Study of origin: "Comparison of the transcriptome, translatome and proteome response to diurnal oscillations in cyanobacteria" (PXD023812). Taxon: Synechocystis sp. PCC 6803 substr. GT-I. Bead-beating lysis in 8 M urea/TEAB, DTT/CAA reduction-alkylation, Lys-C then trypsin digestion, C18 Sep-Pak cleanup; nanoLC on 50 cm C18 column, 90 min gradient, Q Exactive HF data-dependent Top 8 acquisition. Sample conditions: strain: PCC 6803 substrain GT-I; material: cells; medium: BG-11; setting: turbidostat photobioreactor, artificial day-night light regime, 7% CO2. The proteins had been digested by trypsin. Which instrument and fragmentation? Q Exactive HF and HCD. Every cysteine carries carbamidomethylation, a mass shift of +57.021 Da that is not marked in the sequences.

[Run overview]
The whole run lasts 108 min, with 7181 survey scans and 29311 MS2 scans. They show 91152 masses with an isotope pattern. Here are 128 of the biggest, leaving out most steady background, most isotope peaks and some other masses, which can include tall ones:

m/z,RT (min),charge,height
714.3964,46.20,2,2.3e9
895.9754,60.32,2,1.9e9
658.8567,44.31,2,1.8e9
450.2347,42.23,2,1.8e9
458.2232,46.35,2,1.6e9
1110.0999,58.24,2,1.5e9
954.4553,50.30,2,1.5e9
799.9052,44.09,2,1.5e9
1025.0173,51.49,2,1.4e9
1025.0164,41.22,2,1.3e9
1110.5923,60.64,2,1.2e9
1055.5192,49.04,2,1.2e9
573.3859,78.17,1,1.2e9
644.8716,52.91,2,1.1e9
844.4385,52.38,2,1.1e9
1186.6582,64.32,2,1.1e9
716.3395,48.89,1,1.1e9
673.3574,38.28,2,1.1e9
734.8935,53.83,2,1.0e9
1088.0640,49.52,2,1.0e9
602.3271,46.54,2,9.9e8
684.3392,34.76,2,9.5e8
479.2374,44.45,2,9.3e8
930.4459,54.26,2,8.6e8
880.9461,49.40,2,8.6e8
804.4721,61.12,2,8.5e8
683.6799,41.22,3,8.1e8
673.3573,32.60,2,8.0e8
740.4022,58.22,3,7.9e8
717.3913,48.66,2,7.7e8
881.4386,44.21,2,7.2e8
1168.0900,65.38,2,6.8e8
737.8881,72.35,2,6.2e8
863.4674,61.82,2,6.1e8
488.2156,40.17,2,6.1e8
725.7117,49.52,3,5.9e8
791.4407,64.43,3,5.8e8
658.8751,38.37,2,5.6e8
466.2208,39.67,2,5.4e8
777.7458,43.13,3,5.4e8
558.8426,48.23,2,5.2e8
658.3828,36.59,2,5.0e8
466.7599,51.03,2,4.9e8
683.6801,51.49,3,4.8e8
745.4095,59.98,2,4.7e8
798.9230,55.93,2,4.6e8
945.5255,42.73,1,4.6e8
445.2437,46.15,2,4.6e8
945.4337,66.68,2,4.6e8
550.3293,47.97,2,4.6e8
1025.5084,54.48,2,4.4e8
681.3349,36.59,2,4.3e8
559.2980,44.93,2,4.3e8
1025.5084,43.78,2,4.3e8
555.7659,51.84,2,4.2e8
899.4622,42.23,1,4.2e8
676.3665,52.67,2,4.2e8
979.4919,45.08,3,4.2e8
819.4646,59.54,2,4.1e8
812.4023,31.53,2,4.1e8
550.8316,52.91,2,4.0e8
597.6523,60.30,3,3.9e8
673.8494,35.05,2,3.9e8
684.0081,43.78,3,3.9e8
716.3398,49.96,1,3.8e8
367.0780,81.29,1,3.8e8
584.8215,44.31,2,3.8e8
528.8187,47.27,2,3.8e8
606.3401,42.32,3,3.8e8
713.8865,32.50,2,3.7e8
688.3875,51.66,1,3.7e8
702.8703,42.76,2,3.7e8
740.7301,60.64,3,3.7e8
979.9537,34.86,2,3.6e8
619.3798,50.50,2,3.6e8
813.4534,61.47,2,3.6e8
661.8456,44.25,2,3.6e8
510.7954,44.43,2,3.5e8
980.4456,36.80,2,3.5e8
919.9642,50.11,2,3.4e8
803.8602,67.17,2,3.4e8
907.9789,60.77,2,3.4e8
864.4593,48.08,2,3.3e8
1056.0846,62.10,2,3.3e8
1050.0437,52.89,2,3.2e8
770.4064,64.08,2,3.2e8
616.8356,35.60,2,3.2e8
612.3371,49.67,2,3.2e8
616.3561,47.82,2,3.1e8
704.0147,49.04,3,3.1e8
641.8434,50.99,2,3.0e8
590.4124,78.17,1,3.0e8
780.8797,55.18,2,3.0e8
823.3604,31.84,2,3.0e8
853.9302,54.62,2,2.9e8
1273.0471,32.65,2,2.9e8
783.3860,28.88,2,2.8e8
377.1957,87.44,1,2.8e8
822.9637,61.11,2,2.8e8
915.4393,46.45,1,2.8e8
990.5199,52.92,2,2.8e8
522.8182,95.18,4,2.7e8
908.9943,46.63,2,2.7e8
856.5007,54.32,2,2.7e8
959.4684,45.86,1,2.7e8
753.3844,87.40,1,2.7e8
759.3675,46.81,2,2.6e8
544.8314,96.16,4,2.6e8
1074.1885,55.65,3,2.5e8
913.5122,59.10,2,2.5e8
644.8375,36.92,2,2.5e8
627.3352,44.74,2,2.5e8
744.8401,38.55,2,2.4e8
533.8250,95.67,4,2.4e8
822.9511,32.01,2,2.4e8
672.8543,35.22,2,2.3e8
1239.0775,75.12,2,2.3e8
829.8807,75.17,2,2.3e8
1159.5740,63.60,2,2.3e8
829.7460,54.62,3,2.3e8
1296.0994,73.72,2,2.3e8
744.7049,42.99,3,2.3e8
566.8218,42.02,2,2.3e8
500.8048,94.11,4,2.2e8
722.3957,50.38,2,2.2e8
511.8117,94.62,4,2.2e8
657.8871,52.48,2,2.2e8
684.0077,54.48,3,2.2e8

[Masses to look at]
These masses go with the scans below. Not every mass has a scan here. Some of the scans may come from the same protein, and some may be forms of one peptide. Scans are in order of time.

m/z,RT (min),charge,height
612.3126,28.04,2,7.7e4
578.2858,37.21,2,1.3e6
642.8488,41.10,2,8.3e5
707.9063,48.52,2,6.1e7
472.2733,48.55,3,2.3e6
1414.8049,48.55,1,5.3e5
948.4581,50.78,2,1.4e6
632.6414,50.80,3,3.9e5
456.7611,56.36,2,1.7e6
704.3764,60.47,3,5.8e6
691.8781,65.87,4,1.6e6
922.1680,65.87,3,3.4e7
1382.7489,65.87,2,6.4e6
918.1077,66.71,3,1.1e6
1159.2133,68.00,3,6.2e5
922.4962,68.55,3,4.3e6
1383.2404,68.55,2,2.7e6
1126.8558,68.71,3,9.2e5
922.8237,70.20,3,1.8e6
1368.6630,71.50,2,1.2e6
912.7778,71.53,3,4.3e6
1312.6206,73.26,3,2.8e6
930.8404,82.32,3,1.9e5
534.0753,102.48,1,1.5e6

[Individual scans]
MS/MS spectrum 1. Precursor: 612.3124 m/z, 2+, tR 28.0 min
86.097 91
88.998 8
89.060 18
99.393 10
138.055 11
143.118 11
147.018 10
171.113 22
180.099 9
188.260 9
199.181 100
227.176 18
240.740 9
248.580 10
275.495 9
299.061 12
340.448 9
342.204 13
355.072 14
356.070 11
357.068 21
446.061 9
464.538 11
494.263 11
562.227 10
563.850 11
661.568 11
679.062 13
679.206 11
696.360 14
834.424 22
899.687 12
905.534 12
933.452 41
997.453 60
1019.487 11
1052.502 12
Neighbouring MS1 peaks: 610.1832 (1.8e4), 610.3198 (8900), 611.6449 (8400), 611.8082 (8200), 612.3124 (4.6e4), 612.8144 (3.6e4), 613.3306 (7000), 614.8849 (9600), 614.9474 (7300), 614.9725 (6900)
Explained peaks:
494.263,y4
696.360,y6
997.453,y9
227.176,b2
342.204,b3
933.452,y9-CH4SO
199.181,a2
86.097,imm L/I
Proposed peptide: LLDGETTTM(ox)VK (0.90)
Source protein: ATP-dependent DNA helicase (uvrD, P73465)

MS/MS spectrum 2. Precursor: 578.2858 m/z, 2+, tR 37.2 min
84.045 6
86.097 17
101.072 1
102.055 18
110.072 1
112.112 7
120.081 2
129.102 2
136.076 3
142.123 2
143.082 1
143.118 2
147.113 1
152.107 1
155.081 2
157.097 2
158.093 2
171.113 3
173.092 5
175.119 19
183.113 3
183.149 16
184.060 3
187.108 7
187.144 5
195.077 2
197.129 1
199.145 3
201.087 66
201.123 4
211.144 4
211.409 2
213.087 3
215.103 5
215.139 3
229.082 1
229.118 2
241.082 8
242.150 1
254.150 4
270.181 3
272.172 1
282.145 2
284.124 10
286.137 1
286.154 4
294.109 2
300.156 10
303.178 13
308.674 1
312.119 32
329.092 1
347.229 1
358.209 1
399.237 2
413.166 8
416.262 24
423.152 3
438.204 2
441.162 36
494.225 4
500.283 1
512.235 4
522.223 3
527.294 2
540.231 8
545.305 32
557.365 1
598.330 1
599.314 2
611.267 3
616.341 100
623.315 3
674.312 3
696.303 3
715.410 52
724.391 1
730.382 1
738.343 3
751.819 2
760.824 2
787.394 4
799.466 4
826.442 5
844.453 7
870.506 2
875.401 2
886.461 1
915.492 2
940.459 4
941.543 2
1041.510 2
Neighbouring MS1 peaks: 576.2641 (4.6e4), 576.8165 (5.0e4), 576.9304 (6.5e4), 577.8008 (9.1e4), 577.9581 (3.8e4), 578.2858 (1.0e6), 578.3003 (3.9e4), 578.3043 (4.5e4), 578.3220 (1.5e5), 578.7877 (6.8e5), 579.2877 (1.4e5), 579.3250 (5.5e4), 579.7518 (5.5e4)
Explained peaks:
175.119,y1
303.178,y2
416.262,y3
545.305,y4
616.341,y5
308.674,y5^2
715.410,y6
358.209,y6^2
844.453,y7
915.492,y8
241.082,b2
312.119,b3
441.162,b4
540.231,b5
611.267,b6
158.093,y1-NH3
286.154,y2-NH3
399.237,y3-NH3
527.294,y4-H2O
598.330,y5-H2O
599.314,y5-NH3
826.442,y7-H2O
294.109,b3-H2O
423.152,b4-H2O
522.223,b5-H2O
84.045,a1
213.087,a2
284.124,a3
413.166,a4
512.235,a5
143.118,internal VA-CO
171.113,internal VA
173.092,internal EA-CO
201.087,internal EA
201.123,internal EV-CO
229.118,internal EV
242.150,internal IQ
282.145,internal AEV-H2O
300.156,internal AEV
86.097,imm L/I
101.072,imm Q
102.055,imm E
Proposed peptide: (pyro)-QEAEVAEIQR (0.99)
Source protein: Flotillin family inner membrane protein sll1021 (sll1021, P72929)
Probably co-isolated: VGLVLESGEPR, charge 2, m/z 578.32; its peaks: b2 157.097, b3 270.181, y2 272.172, y6 674.312, y7 787.394, y8 886.461

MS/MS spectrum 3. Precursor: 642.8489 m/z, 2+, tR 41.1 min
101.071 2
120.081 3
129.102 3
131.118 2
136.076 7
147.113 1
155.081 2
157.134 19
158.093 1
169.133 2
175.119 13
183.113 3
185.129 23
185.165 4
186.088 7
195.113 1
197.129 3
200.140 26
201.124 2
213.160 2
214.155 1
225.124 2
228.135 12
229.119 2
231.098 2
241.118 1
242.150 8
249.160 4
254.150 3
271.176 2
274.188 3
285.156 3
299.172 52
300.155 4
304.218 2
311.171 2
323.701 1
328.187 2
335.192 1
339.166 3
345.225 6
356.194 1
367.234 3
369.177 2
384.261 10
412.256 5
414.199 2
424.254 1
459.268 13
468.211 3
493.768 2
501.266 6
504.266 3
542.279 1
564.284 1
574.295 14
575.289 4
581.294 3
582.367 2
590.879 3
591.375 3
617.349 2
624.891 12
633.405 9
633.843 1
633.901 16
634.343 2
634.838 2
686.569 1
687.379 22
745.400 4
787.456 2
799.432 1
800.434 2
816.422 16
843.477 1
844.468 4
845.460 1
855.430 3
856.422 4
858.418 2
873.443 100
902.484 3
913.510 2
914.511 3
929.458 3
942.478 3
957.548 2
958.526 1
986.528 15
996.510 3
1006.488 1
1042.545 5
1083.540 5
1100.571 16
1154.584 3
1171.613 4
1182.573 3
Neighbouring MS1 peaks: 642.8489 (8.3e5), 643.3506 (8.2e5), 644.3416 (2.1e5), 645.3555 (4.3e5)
Explained peaks:
175.119,y1
274.188,y2
345.225,y3
459.268,y4
574.295,y5
687.379,y6
816.422,y7
873.443,y8
986.528,y9
493.768,y9^2
1100.571,y10
1171.613,y11
185.129,b2
299.172,b3
412.256,b4
158.093,y1-NH3
335.192,y6-H2O^2
855.430,y8-H2O
856.422,y8-NH3
1083.540,y10-NH3
542.279,y10-NH3^2
1154.584,y11-NH3
581.294,b6-NH3
157.134,a2
271.176,a3
384.261,a4
633.843,prec-H2O^2
186.088,internal AN
200.140,internal NL-CO
201.124,internal LD-CO
228.135,internal NL
229.119,internal LD
285.156,internal NLG
300.155,internal LGE
356.194,internal ANLG
414.199,internal NLGE
Proposed peptide: LANLGELDNAVR (0.99)
Source protein: ATP-dependent DNA helicase (uvrD, P73465)

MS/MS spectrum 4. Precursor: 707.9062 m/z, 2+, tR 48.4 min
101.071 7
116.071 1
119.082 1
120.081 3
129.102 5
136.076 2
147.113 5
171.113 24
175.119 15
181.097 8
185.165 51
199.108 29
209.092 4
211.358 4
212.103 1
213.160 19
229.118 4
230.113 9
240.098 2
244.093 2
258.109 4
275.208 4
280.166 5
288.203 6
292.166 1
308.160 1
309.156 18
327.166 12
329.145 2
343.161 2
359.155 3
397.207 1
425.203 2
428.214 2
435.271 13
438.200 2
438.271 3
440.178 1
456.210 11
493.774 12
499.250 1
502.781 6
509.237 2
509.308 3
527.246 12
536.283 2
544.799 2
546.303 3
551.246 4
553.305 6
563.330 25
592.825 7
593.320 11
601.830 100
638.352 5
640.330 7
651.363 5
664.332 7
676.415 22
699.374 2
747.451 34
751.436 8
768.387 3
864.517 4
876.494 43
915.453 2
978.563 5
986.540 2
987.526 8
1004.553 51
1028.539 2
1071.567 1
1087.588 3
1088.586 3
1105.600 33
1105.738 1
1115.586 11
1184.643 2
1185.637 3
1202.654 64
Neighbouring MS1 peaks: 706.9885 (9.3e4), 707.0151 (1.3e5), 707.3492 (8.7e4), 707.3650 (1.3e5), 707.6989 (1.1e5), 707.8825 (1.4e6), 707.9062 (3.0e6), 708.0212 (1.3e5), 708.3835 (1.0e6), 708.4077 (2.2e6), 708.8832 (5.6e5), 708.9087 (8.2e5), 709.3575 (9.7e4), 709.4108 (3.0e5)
Explained peaks:
175.119,y1
288.203,y2
435.271,y3
563.330,y4
676.415,y5
747.451,y6
876.494,y7
1004.553,y8
502.781,y8^2
1105.600,y9
553.305,y9^2
1202.654,y10
601.830,y10^2
651.363,y11^2
213.160,b2
546.303,y4-NH3
986.540,y8-H2O
987.526,y8-NH3
493.774,y8-H2O^2
1087.588,y9-H2O
1184.643,y10-H2O
1185.637,y10-NH3
592.825,y10-H2O^2
593.320,y10-NH3^2
185.165,a2
171.113,internal PT-CO
181.097,internal PT-H2O
199.108,internal PT
212.103,internal TQ-H2O
230.113,internal TQ
240.098,internal QE-H2O
258.109,internal QE
309.156,internal PTQ-H2O
327.166,internal PTQ
329.145,internal QEA
359.155,internal TQE
456.210,internal PTQE
527.246,internal PTQEA
640.330,internal PTQEAI
101.071,imm Q
120.081,imm F
1088.586,y9-H2O 13C
Proposed peptide: IVPTQEAIQFIR (0.99)
Source protein: Slr0924 protein (slr0924, Q55386)

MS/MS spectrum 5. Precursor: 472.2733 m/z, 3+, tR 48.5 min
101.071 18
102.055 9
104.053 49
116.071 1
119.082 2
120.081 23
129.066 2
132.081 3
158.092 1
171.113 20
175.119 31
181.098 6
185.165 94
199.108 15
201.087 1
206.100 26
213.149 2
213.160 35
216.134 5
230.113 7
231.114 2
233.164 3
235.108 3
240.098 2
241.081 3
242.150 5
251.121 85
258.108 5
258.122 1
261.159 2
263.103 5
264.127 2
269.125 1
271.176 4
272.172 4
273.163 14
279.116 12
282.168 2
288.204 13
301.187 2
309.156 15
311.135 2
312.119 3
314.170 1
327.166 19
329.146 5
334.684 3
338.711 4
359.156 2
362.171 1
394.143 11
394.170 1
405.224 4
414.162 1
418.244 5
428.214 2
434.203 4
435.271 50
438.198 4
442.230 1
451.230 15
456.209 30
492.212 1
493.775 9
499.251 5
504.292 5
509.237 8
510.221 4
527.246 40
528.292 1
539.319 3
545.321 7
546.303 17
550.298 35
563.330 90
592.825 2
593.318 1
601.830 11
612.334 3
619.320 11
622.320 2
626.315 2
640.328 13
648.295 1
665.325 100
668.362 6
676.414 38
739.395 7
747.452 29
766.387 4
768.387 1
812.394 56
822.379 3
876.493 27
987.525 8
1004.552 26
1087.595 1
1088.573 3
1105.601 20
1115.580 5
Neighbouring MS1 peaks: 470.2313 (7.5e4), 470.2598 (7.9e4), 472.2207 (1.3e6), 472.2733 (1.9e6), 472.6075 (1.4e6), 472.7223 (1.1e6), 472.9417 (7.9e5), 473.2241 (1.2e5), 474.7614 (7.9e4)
Same neutral mass as scan 4, in a different charge state and at about the same time. Shared peaks include that scan's y3, y4, y5, y6, y7, y8, y9 and y10^2.
Explained peaks:
175.119,y1
288.204,y2
435.271,y3
563.330,y4
282.168,y4^2
676.414,y5
338.711,y5^2
747.452,y6
876.493,y7
1004.552,y8
1105.601,y9
601.830,y10^2
213.160,b2
539.319,b5
668.362,b6
739.395,b7
158.092,y1-NH3
271.176,y2-NH3
418.244,y3-NH3
545.321,y4-H2O
546.303,y4-NH3
987.525,y8-NH3
493.775,y8-H2O^2
1087.595,y9-H2O
1088.573,y9-NH3
592.825,y10-H2O^2
593.318,y10-NH3^2
185.165,a2
171.113,internal PT-CO
181.098,internal PT-H2O
199.108,internal PT
201.087,internal EA
230.113,internal TQ
233.164,internal FI-CO
240.098,internal QE-H2O
242.150,internal IQ
258.108,internal QE
261.159,internal FI
309.156,internal PTQ-H2O
311.135,internal QEA-H2O
314.170,internal EAI
327.166,internal PTQ
329.146,internal QEA
359.156,internal TQE
442.230,internal QEAI
456.209,internal PTQE
527.246,internal PTQEA
640.328,internal PTQEAI
101.071,imm Q
102.055,imm E
120.081,imm F
Proposed peptide: IVPTQEAIQFIR (0.99)
Source protein: Slr0924 protein (slr0924, Q55386)

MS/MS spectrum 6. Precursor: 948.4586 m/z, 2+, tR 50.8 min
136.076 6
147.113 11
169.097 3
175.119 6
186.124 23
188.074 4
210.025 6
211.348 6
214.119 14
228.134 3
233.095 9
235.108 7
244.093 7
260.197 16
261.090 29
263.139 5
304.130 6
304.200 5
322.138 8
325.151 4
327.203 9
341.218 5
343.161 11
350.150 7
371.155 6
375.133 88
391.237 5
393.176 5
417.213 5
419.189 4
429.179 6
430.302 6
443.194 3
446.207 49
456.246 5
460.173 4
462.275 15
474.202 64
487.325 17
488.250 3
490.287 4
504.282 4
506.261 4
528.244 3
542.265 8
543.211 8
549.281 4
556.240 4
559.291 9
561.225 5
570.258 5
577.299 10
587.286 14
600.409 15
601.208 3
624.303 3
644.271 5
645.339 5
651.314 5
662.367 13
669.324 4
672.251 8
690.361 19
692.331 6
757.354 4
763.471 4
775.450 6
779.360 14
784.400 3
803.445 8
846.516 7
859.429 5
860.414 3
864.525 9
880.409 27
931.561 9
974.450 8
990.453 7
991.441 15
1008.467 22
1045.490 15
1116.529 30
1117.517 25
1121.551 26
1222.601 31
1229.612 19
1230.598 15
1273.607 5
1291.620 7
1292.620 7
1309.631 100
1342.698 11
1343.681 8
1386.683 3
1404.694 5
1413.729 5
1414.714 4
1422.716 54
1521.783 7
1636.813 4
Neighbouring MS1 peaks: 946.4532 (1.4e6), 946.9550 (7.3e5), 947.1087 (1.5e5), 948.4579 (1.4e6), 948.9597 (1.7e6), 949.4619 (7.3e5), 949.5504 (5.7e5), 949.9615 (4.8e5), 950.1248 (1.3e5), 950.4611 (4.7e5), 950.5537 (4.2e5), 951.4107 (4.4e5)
Explained peaks:
147.113,y1
260.197,y2
391.237,y3
462.275,y4
577.299,y5
692.331,y6
779.360,y7
880.409,y8
1008.467,y9
1121.551,y10
1222.601,y11
1309.631,y12
1422.716,y13
1521.783,y14
261.090,b2
375.133,b3
474.202,b4
587.286,b5
559.291,y5-H2O
990.453,y9-H2O
991.441,y9-NH3
1291.620,y12-H2O
1404.694,y13-H2O
570.258,b5-NH3
757.354,b7-H2O
233.095,a2
446.207,a4
186.124,internal NV-CO
214.119,internal NV
244.093,internal EN
325.151,internal ENV-H2O
327.203,internal NVI
343.161,internal ENV
456.246,internal ENVI
1292.620,y12-H2O 13C
Proposed peptide: MENVISTLQTSDDAMLK (0.99)
Source protein: Slr0924 protein (slr0924, Q55386)

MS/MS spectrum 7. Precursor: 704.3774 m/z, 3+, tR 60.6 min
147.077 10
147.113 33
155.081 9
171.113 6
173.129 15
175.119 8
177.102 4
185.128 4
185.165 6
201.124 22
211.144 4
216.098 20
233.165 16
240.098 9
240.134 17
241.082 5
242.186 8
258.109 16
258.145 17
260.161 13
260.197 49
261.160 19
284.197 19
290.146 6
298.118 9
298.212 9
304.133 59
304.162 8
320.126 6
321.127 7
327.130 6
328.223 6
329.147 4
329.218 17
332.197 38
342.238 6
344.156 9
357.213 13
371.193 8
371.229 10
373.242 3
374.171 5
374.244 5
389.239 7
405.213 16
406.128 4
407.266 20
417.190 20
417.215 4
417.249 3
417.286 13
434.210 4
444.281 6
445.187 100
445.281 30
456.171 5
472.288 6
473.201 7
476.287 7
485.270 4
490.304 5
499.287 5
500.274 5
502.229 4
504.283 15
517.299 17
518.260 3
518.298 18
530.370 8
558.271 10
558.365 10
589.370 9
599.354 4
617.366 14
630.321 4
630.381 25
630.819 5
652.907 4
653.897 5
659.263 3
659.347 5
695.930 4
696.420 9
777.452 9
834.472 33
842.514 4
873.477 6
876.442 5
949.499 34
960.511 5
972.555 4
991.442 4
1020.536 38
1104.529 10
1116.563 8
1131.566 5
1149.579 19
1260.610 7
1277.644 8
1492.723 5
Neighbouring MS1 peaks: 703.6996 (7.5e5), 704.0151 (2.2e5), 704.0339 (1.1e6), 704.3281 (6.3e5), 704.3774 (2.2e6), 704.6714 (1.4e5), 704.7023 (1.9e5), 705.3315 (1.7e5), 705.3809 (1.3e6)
Explained peaks:
147.113,y1
260.197,y2
389.239,y3
517.299,y4
630.381,y5
777.452,y6
834.472,y7
949.499,y8
1020.536,y9
1149.579,y10
1277.644,y11
1492.723,y13
201.124,b2
258.145,b3
357.213,b4
504.283,b5
617.366,b6
960.511,b9
242.186,y2-H2O
371.229,y3-H2O
499.287,y4-H2O
500.274,y4-NH3
1131.566,y10-H2O
1260.610,y11-NH3
630.321,y11-H2O^2
240.134,b3-H2O
599.354,b6-H2O
173.129,a2
329.218,a4
476.287,a5
589.370,a6
320.126,internal N(deam)GF
329.147,internal QEA
344.156,internal SQQ
371.193,internal LQE
405.213,internal TGVF
417.249,internal GVFI
473.201,internal SQQE
518.260,internal FLQE
518.298,y4 13C
630.819,y11-H2O^2 13C
Proposed peptide: VTGVFISQQEAN(deam)GFLQELK at M+2 (0.90)
Source protein: Slr0924 protein (slr0924, Q55386)

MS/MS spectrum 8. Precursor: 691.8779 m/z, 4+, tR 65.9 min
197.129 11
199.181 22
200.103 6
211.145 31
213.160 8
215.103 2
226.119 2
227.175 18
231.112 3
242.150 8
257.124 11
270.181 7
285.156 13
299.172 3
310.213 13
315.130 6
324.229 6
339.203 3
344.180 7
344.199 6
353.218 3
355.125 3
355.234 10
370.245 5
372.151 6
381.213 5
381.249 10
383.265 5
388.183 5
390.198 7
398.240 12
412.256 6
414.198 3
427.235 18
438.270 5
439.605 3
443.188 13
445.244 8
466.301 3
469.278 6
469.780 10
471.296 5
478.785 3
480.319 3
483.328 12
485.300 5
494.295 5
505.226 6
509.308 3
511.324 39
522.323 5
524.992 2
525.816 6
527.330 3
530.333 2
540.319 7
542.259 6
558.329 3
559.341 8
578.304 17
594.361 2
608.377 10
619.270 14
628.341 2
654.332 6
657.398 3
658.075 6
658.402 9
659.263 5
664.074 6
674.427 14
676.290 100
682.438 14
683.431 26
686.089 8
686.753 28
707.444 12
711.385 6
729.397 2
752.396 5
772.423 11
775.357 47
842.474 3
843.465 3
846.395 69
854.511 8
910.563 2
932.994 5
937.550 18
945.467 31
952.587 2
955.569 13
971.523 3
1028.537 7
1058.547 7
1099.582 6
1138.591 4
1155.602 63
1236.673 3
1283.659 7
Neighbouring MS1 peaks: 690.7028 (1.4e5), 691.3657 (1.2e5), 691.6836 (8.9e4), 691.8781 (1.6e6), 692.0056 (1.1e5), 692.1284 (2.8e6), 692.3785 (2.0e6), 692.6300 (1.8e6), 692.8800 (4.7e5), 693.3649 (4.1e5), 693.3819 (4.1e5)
Explained peaks:
390.198,y3
505.226,y4
619.270,y5
676.290,y6
775.357,y7
388.183,y7^2
846.395,y8
945.467,y9
1058.547,y10
1155.602,y11
578.304,y11^2
1283.659,y13
227.175,b2
355.234,b3
412.256,b4
511.324,b5
608.377,b6
707.444,b7
854.511,b8
955.569,b9
659.263,y6-NH3
494.295,b5-NH3
937.550,b9-H2O
199.181,a2
483.328,a5
197.129,internal VP
200.103,internal AQ
211.145,internal PL
213.160,internal IV
215.103,internal VD
226.119,internal GAP
242.150,internal LQ
257.124,internal AQG
270.181,internal VAV
285.156,internal QGV
299.172,internal LQG
310.213,internal PLV
315.130,internal DAQ
339.203,internal GAPL
344.199,internal PVF
353.218,internal GVPV
372.151,internal DAQG
381.249,internal APLV
383.265,internal LVAV
398.240,internal LQGV
414.198,internal VDAQ
445.244,internal PVFT
480.319,internal PLVAV
558.329,internal PVFTI
657.398,internal PVFTIV
Proposed peptide: ILQGVPVFTIVDAQGAPLVAVGNDNEK (0.99)
Source protein: Slr0924 protein (slr0924, Q55386)

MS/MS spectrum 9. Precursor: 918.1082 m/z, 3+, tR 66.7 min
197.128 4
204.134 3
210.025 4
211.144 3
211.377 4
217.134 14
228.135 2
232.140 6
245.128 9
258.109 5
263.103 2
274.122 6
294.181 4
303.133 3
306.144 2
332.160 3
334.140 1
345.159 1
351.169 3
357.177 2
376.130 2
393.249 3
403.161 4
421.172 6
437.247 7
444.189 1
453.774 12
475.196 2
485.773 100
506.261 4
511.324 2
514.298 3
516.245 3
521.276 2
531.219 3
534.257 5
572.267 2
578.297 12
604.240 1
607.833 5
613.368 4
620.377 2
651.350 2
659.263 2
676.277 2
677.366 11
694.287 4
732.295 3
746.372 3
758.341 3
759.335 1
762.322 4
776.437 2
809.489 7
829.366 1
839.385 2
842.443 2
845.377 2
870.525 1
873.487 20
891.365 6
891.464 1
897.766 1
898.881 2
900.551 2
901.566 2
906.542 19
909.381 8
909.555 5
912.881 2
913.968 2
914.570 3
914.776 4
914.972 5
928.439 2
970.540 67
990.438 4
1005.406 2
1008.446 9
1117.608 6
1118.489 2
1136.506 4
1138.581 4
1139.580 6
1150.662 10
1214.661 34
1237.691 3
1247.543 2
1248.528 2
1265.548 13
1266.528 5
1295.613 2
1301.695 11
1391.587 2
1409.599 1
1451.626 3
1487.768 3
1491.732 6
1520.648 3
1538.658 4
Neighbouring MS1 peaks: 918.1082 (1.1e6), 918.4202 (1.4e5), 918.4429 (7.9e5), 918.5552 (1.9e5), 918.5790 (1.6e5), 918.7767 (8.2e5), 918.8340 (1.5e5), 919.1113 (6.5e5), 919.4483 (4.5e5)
Explained peaks:
204.134,y2
351.169,y3
521.276,y5
578.297,y6
677.366,y7
776.437,y8
873.487,y9
437.247,y9^2
970.540,y10
485.773,y10^2
1117.608,y11
1214.661,y12
607.833,y12^2
1301.695,y13
651.350,y13^2
1487.768,y14
306.144,b3
421.172,b4
534.257,b5
694.287,b6
909.381,b9
1008.446,b10
1136.506,b11
1265.548,b12
1451.626,b13
1538.658,b14
334.140,y3-NH3
514.298,y6-CH4SO
613.368,y7-CH4SO
809.489,y9-CH4SO
906.542,y10-CH4SO
453.774,y10-CH4SO^2
1150.662,y12-CH4SO
1237.691,y13-CH4SO
913.968,y17-NH3^2
403.161,b4-H2O
516.245,b5-H2O
676.277,b6-H2O
891.365,b9-H2O
990.438,b10-H2O
1118.489,b11-H2O
1247.543,b12-H2O
1248.528,b12-NH3
1520.648,b14-H2O
506.261,a5
197.128,internal PV
217.134,internal PF-CO
228.135,internal VQ
245.128,internal PF
258.109,internal QE
263.103,internal FD
274.122,internal LC
294.181,internal PPV
332.160,internal SPF
357.177,internal VQE
376.130,internal CSGA
393.249,internal PPVV
444.189,internal QEW
531.219,internal QEWS
Proposed peptide: SAFDLCSGAVQEWSPFPPVVGGLM(ox)GK (0.99)
Source protein: Ferredoxin component (slr1205, P73355)

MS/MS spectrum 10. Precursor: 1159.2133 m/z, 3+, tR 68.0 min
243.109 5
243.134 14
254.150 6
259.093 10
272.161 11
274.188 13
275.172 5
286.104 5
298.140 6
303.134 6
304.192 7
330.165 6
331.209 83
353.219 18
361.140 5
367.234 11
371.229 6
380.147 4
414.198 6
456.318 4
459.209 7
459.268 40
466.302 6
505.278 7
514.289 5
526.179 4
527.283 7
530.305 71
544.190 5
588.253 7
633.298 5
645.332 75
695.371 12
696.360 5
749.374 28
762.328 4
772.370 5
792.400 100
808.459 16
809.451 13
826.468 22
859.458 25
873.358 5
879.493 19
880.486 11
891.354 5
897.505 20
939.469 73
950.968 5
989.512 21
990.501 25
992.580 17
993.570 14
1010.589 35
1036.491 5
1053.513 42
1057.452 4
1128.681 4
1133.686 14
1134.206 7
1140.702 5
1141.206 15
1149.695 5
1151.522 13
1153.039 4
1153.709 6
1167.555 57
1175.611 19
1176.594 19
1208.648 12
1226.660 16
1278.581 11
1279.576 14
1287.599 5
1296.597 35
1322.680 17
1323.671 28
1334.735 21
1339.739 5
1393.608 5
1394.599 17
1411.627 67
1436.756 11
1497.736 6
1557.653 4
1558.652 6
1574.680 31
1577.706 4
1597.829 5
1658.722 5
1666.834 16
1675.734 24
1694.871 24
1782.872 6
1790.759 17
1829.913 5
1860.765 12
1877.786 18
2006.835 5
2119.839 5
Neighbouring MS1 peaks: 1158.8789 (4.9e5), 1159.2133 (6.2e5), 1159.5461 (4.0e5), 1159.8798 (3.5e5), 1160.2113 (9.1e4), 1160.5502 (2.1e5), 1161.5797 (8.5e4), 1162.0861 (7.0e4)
Explained peaks:
274.188,y2
331.209,y3
459.268,y4
530.305,y5
645.332,y6
792.400,y7
939.469,y8
1053.513,y9
1167.555,y10
1296.597,y11
1411.627,y12
1574.680,y13
1675.734,y14
1790.759,y15
1877.786,y16
2006.835,y17
371.229,b4
826.468,b8
897.505,b9
1010.589,b10
1226.660,b12
1339.739,b13
1597.829,b15
1036.491,y9-NH3
1278.581,y11-H2O
1279.576,y11-NH3
1393.608,y12-H2O
1394.599,y12-NH3
1557.653,y13-NH3
1658.722,y14-NH3
1860.765,y16-NH3
353.219,b4-H2O
466.302,b5-H2O
695.371,b7-H2O
696.360,b7-NH3
808.459,b8-H2O
879.493,b9-H2O
880.486,b9-NH3
992.580,b10-H2O
993.570,b10-NH3
1208.648,b12-H2O
1782.872,b17-NH3
243.134,internal EI
254.150,internal GLT-H2O
259.093,internal EE
272.161,internal GLT
330.165,internal TLN(deam)
380.147,internal DTY
414.198,internal N(deam)NIA
459.209,internal SEIE
1558.652,y13-NH3 13C
Proposed peptide: VGLTLN(deam)NIAISEIEESDTYDENNFFDAQGVR at M+1 (0.55); else VGLTLNN(deam)IAISEIEESDTYDENNFFDAQGVR at M+1 (0.35)
Source protein: Flotillin family inner membrane protein sll1021 (sll1021, P72929)

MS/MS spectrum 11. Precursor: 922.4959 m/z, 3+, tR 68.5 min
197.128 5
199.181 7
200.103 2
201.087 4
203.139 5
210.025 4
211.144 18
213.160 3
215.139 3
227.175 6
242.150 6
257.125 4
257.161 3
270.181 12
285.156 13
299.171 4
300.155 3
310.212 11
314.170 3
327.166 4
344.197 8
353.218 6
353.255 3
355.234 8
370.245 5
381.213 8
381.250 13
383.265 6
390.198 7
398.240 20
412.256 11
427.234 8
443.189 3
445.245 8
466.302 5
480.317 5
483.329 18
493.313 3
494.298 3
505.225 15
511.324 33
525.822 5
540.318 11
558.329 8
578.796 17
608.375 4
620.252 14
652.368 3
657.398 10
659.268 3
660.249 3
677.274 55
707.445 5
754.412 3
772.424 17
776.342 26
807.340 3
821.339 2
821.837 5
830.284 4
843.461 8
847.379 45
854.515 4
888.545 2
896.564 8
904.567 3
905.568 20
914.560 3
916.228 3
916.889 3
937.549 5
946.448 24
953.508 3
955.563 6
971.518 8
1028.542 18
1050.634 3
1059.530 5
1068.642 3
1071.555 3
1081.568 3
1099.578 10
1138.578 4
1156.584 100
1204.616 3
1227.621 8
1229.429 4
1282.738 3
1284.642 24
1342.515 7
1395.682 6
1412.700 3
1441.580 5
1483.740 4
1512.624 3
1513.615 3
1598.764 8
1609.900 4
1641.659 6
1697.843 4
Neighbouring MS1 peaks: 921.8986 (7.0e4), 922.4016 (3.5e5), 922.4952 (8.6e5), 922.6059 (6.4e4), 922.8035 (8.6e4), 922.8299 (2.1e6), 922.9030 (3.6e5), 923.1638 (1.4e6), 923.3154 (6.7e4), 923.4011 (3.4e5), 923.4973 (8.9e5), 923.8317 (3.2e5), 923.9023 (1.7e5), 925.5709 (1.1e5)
Relative to scan 8, this peptide measures about 0.98 Da heavier. The peaks in common include that scan's b4, b5, b6, b7, b8, b9, y3 and y4. Shifted by that mass: scan 8's y5 to 620.252, y6 to 677.274, y7 to 776.342, y8 to 847.379, y9 to 946.448.
Explained peaks:
390.198,y3
505.225,y4
620.252,y5
677.274,y6
776.342,y7
847.379,y8
946.448,y9
1059.530,y10
1156.584,y11
578.796,y11^2
1227.621,y12
1284.642,y13
1412.700,y14
1483.740,y15
1598.764,y16
1697.843,y17
227.175,b2
355.234,b3
412.256,b4
511.324,b5
608.375,b6
707.445,b7
854.515,b8
955.563,b9
1068.642,b10
1282.738,b12
1609.900,b16
659.268,y6-H2O
660.249,y6-NH3
1138.578,y11-H2O
1395.682,y14-NH3
493.313,b5-H2O
494.298,b5-NH3
937.549,b9-H2O
1050.634,b10-H2O
199.181,a2
483.329,a5
197.128,internal VP
200.103,internal AQ
211.144,internal PL
213.160,internal IV
215.139,internal TI
242.150,internal LQ
257.125,internal AQG
270.181,internal VAV
285.156,internal QGV
299.171,internal LQG
310.212,internal PLV
344.197,internal PVF
353.218,internal GVPV
381.250,internal APLV
383.265,internal LVAV
398.240,internal LQGV
445.245,internal PVFT
480.317,internal PLVAV
558.329,internal PVFTI
657.398,internal PVFTIV
Proposed peptide: ILQGVPVFTIVDAQGAPLVAVGN(deam)DNEK (0.99)
Source protein: Slr0924 protein (slr0924, Q55386)

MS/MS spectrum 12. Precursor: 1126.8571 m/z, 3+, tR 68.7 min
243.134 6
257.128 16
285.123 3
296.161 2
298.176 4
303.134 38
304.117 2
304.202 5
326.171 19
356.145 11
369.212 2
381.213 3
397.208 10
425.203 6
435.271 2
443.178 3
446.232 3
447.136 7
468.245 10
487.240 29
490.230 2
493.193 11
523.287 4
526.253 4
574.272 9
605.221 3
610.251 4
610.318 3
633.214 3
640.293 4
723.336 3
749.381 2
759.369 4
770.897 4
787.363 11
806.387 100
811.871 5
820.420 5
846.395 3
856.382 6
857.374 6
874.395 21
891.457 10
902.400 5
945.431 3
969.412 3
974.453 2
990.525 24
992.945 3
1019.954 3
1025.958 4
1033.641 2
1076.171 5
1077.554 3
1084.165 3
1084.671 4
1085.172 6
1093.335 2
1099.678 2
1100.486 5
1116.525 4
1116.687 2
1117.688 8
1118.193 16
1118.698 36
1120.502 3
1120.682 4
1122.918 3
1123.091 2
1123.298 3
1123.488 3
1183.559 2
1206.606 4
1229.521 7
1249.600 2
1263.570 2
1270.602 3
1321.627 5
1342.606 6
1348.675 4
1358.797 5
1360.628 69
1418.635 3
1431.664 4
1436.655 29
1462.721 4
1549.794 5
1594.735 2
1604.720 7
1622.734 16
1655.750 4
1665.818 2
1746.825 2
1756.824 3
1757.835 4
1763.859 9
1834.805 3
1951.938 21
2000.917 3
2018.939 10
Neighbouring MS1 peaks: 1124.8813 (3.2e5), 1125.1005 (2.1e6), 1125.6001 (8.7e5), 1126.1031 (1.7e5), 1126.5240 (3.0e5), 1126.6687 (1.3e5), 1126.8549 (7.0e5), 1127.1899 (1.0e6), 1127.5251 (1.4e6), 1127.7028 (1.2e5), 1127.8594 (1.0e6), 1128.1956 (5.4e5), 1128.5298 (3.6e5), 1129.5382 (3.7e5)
Explained peaks:
487.240,y4
574.272,y5
1263.570,y11
1360.628,y12
1431.664,y13
1756.824,y16
381.213,b4
468.245,b5
749.381,b8
820.420,b9
891.457,b10
990.525,b11
1077.554,b12
1206.606,b13
1321.627,b14
1436.655,b15
1622.734,b16
1834.805,b18
2018.939,b20
243.134,y2-H2O
1342.606,y12-H2O
1418.635,b15-H2O
1604.720,b16-H2O
2000.917,b20-H2O
1594.735,a16
296.161,internal PPT
326.171,internal PDL
356.145,internal PEE
397.208,internal PDLA
425.203,internal PPTE
443.178,internal SPEE
447.136,internal SEDD
523.287,internal PPSAAV
526.253,internal PPTET
640.293,internal PPTETN
1757.835,y16 13C
Proposed peptide: PPSVSPPSAAVSEDDWPDLAPPTETNFSPEEI (0.99)
Source protein: Flotillin family inner membrane protein sll1021 (sll1021, P72929)

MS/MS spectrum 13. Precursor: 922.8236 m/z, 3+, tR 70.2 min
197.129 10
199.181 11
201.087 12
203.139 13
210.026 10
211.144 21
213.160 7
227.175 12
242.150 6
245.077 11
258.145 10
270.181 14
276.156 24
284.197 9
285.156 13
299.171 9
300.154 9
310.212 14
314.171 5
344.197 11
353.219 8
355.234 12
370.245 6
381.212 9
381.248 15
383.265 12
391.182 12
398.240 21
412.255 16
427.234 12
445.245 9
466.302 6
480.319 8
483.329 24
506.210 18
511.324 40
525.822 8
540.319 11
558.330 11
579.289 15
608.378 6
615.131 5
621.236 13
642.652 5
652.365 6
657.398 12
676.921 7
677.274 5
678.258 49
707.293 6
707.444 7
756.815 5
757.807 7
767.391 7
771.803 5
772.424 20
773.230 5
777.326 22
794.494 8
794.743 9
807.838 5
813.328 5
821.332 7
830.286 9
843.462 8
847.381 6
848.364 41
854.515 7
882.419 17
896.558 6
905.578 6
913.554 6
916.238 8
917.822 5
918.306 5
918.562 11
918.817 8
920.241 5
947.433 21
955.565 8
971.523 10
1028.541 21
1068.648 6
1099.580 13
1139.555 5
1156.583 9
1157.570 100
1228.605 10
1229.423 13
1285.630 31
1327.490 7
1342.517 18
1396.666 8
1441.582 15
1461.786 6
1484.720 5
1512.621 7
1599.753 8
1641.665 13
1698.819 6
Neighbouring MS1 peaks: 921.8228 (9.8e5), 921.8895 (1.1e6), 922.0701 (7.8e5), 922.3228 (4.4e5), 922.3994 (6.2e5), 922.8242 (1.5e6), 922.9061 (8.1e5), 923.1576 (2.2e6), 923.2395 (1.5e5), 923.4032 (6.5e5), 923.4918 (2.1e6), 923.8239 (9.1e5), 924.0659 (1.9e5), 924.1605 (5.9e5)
Against scan 11, the neutral mass is about 0.98 Da heavier. Recurring here: that scan's b3, b4, b5, b6, b7, b8, b9 and b10. Shifted by that mass: that scan's y3 to 391.182, y4 to 506.210, y5 to 621.236, y6 to 678.258, y7 to 777.326.
Explained peaks:
276.156,y2
391.182,y3
506.210,y4
621.236,y5
678.258,y6
777.326,y7
848.364,y8
947.433,y9
1157.570,y11
579.289,y11^2
1228.605,y12
1285.630,y13
1484.720,y15
1599.753,y16
1698.819,y17
227.175,b2
355.234,b3
412.255,b4
511.324,b5
608.378,b6
707.444,b7
854.515,b8
955.565,b9
1068.648,b10
258.145,y2-H2O
1139.555,y11-H2O
1396.666,y14-NH3
199.181,a2
483.329,a5
197.129,internal VP
211.144,internal PL
213.160,internal IV
242.150,internal LQ
245.077,internal N(deam)E
270.181,internal VAV
284.197,internal LVA
285.156,internal QGV
299.171,internal LQG
310.212,internal PLV
344.197,internal PVF
353.219,internal GVPV
381.248,internal APLV
383.265,internal LVAV
398.240,internal LQGV
445.245,internal PVFT
480.319,internal PLVAV
558.330,internal PVFTI
657.398,internal PVFTIV
Proposed peptide: ILQGVPVFTIVDAQGAPLVAVGN(deam)DN(deam)EK (0.99)
Source protein: Slr0924 protein (slr0924, Q55386)

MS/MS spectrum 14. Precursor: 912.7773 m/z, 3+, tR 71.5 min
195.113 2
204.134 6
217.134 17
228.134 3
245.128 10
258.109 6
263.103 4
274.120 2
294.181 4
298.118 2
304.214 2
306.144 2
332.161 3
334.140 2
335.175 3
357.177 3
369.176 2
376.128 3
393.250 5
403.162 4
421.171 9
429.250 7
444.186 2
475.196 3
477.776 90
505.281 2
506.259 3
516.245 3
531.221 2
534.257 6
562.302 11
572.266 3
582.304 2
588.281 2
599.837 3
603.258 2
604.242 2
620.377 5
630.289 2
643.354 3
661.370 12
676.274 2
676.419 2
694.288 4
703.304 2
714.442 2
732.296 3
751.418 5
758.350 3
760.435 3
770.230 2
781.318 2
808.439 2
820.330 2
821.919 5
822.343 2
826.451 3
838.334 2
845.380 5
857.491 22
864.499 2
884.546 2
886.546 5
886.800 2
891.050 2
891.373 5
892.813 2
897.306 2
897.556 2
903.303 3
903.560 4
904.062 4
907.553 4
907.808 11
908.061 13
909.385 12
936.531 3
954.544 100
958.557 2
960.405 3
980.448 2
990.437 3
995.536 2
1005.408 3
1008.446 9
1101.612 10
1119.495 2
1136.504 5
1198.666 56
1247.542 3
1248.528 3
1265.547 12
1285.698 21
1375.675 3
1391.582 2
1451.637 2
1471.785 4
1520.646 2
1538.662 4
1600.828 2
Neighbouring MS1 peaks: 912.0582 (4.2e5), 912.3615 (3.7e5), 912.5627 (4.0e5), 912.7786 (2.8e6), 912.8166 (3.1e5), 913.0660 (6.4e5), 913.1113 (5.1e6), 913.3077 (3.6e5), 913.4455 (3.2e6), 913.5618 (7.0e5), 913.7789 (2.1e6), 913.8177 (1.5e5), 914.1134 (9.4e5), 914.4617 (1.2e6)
Against scan 9, the neutral mass is about 15.99 Da lighter. Shared peaks include scan 9's b6, b9, b10, b11, b12, b13, b14 and y2. Shifted by that mass: scan 9's y3 to 335.175, y5 to 505.281, y6 to 562.302, y7 to 661.370, y8 to 760.435.
Explained peaks:
204.134,y2
335.175,y3
505.281,y5
562.302,y6
661.370,y7
760.435,y8
857.491,y9
429.250,y9^2
954.544,y10
477.776,y10^2
1101.612,y11
1198.666,y12
599.837,y12^2
1285.698,y13
643.354,y13^2
1471.785,y14
1600.828,y15
306.144,b3
421.171,b4
534.257,b5
694.288,b6
781.318,b7
838.334,b8
909.385,b9
1008.446,b10
1136.504,b11
1265.547,b12
1451.637,b13
1538.662,b14
403.162,b4-H2O
516.245,b5-H2O
676.274,b6-H2O
820.330,b8-H2O
891.373,b9-H2O
990.437,b10-H2O
1247.542,b12-H2O
1248.528,b12-NH3
1520.646,b14-H2O
506.259,a5
980.448,a10
195.113,internal PP
217.134,internal PF-CO
228.134,internal VQ
245.128,internal PF
258.109,internal QE
263.103,internal FD
274.120,internal LC
294.181,internal PPV
332.161,internal SPF
334.140,internal AFD
357.177,internal VQE
376.128,internal CSGA
393.250,internal PPVV
444.186,internal QEW
531.221,internal QEWS
Proposed peptide: SAFDLCSGAVQEWSPFPPVVGGLMGK (0.99)
Source protein: Ferredoxin component (slr1205, P73355)

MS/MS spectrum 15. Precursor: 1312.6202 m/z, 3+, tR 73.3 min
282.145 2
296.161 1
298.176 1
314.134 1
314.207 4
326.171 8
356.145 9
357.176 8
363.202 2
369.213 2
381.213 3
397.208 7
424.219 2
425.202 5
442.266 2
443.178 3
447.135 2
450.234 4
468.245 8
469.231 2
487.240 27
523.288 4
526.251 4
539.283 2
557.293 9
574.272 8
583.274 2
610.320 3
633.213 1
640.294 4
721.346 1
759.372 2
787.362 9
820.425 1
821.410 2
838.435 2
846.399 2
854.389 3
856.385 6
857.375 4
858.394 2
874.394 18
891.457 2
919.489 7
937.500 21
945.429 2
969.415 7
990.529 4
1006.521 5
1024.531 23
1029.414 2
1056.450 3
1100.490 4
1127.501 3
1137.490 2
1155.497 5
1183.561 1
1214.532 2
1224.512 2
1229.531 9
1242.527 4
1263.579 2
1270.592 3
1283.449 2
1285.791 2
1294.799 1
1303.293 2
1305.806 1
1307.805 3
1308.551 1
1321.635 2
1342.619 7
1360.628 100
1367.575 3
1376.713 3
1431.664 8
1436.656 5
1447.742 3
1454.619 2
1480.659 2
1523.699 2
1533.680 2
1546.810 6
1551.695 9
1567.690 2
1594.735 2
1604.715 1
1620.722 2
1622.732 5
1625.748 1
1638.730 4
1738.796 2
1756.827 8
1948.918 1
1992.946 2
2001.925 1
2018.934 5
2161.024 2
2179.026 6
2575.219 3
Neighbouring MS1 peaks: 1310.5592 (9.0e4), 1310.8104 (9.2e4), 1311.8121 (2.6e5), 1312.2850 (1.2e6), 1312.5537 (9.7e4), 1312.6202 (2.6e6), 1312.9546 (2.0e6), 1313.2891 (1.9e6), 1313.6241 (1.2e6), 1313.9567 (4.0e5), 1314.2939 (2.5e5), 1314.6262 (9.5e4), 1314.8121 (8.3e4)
Explained peaks:
487.240,y4
574.272,y5
721.346,y6
1263.579,y11
1360.628,y12
1431.664,y13
1756.827,y16
314.207,b3
442.266,b4
557.293,b5
838.435,b8
937.500,b9
1024.531,b10
1376.713,b14
1447.742,b15
1546.810,b16
1992.946,b20
2179.026,b21
2575.219,b25
469.231,y4-H2O
1342.619,y12-H2O
539.283,b5-H2O
820.425,b8-H2O
821.410,b8-NH3
919.489,b9-H2O
1006.521,b10-H2O
2161.024,b21-H2O
282.145,internal PPS
296.161,internal PPT
314.134,internal SPE
326.171,internal PDL
356.145,internal PEE
357.176,internal LQD
381.213,internal PPSV
397.208,internal PDLA
424.219,internal PPSAA
425.202,internal PPTE
443.178,internal SPEE
447.135,internal SEDD
468.245,internal PPSVS
523.288,internal PPSAAV
526.251,internal PPTET
640.294,internal PPTETN
Proposed peptide: SLLQDPPSVSPPSAAVSEDDWPDLAPPTETNFSPEEI at M+1 (0.90)
Source protein: Flotillin family inner membrane protein sll1021 (sll1021, P72929)

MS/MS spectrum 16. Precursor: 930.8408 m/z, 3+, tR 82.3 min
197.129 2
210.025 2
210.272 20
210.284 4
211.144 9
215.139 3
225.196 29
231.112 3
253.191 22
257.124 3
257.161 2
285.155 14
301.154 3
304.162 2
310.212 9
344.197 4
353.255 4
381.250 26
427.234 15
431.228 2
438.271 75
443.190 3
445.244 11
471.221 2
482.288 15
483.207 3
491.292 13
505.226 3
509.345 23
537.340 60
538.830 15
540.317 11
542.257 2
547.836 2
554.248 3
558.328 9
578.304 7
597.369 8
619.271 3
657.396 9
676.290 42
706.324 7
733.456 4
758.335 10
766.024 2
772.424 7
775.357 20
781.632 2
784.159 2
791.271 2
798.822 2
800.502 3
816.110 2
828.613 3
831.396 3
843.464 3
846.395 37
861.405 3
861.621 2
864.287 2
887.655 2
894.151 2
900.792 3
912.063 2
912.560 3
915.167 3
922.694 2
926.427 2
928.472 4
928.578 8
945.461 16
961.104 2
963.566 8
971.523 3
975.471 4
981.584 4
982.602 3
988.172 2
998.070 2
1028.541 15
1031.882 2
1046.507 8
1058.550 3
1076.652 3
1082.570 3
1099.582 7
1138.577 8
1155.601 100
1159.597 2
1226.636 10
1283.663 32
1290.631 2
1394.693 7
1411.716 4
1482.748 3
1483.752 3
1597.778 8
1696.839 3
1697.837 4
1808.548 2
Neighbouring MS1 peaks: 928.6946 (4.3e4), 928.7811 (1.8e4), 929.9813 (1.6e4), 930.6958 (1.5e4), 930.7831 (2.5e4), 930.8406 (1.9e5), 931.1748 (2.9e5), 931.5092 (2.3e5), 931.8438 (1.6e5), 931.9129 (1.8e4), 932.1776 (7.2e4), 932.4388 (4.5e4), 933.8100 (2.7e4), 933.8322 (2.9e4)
Compared with scan 8, the neutral mass is about 26.02 Da heavier. Shared peaks include that scan's y6, y7, y8, y9, y10, y11, y11^2 and y13. Shifted by that mass: that scan's b2 to 253.191, b3 to 381.250, b4 to 438.271, b5 to 537.340, b7 to 733.456.
Explained peaks:
505.226,y4
619.271,y5
676.290,y6
775.357,y7
846.395,y8
945.461,y9
1058.550,y10
1155.601,y11
578.304,y11^2
1226.636,y12
1283.663,y13
1411.716,y14
1482.748,y15
1597.778,y16
1696.839,y17
253.191,b2
381.250,b3
438.271,b4
537.340,b5
733.456,b7
981.584,b9
758.335,y7-NH3
1138.577,y11-NH3
1394.693,y14-NH3
963.566,b9-H2O
1076.652,b10-H2O
225.196,a2
353.255,a3
509.345,a5
197.129,internal VP
211.144,internal PL
215.139,internal TI
257.124,internal AQG
285.155,internal QGV
310.212,internal PLV
344.197,internal PVF
445.244,internal PVFT
558.328,internal PVFTI
657.396,internal PVFTIV
1483.752,y15 13C
1697.837,y17 13C
Proposed peptide: (+26)-ILQGVPVFTIVDAQGAPLVAVGNDNEK (0.90)
Source protein: Slr0924 protein (slr0924, Q55386)

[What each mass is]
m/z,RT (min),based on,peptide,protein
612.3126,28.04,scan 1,LLDGETTTM(ox)VK,uvrD
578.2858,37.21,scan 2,(pyro)-QEAEVAEIQR,sll1021
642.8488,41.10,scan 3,LANLGELDNAVR,uvrD
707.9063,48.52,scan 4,IVPTQEAIQFIR,Slr0924 protein (Q55386)
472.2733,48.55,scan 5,IVPTQEAIQFIR,Slr0924 protein (Q55386)
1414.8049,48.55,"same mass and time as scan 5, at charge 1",IVPTQEAIQFIR,Slr0924 protein (Q55386)
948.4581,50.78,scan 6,MENVISTLQTSDDAMLK,Slr0924 protein (Q55386)
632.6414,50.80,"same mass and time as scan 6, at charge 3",MENVISTLQTSDDAMLK,Slr0924 protein (Q55386)
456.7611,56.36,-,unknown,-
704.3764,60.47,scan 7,VTGVFISQQEAN(deam)GFLQELK at M+2,Slr0924 protein (Q55386)
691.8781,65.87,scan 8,ILQGVPVFTIVDAQGAPLVAVGNDNEK,Slr0924 protein (Q55386)
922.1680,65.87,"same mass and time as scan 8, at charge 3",ILQGVPVFTIVDAQGAPLVAVGNDNEK,Slr0924 protein (Q55386)
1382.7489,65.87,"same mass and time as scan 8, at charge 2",ILQGVPVFTIVDAQGAPLVAVGNDNEK,Slr0924 protein (Q55386)
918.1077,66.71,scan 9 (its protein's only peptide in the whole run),SAFDLCSGAVQEWSPFPPVVGGLM(ox)GK,Ferredoxin component (P73355) (rests on one peptide)
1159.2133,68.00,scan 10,VGLTLN(deam)NIAISEIEESDTYDENNFFDAQGVR at M+1 (uncertain),sll1021
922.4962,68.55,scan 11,ILQGVPVFTIVDAQGAPLVAVGN(deam)DNEK,Slr0924 protein (Q55386)
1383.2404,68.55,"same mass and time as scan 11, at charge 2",ILQGVPVFTIVDAQGAPLVAVGN(deam)DNEK,Slr0924 protein (Q55386)
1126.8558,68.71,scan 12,PPSVSPPSAAVSEDDWPDLAPPTETNFSPEEI,sll1021
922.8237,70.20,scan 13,ILQGVPVFTIVDAQGAPLVAVGN(deam)DN(deam)EK,Slr0924 protein (Q55386)
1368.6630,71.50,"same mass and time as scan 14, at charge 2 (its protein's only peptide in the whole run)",SAFDLCSGAVQEWSPFPPVVGGLMGK,Ferredoxin component (P73355) (rests on one peptide)
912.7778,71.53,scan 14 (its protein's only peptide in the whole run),SAFDLCSGAVQEWSPFPPVVGGLMGK,Ferredoxin component (P73355) (rests on one peptide)
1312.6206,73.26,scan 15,SLLQDPPSVSPPSAAVSEDDWPDLAPPTETNFSPEEI at M+1,sll1021
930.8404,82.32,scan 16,(+26)-ILQGVPVFTIVDAQGAPLVAVGNDNEK,Slr0924 protein (Q55386)
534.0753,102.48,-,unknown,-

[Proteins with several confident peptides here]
- Scans 1 and 3: 2 peptides of ATP-dependent DNA helicase (uvrD, P73465). These scans cover residues 326-336 and 566-577 of its 793 residues.
- Scans 2, 10, 12 and 15: 4 peptides of Flotillin family inner membrane protein sll1021 (sll1021, P72929). These scans cover residues 231-261, 396-405 and 637-673 of its 673 residues.
- Scans 4, 5, 6, 7, 8, 11, 13 and 16: 4 peptides of Slr0924 protein (slr0924, Q55386). These scans cover residues 84-129, 247-263 and 267-278 of its 286 residues.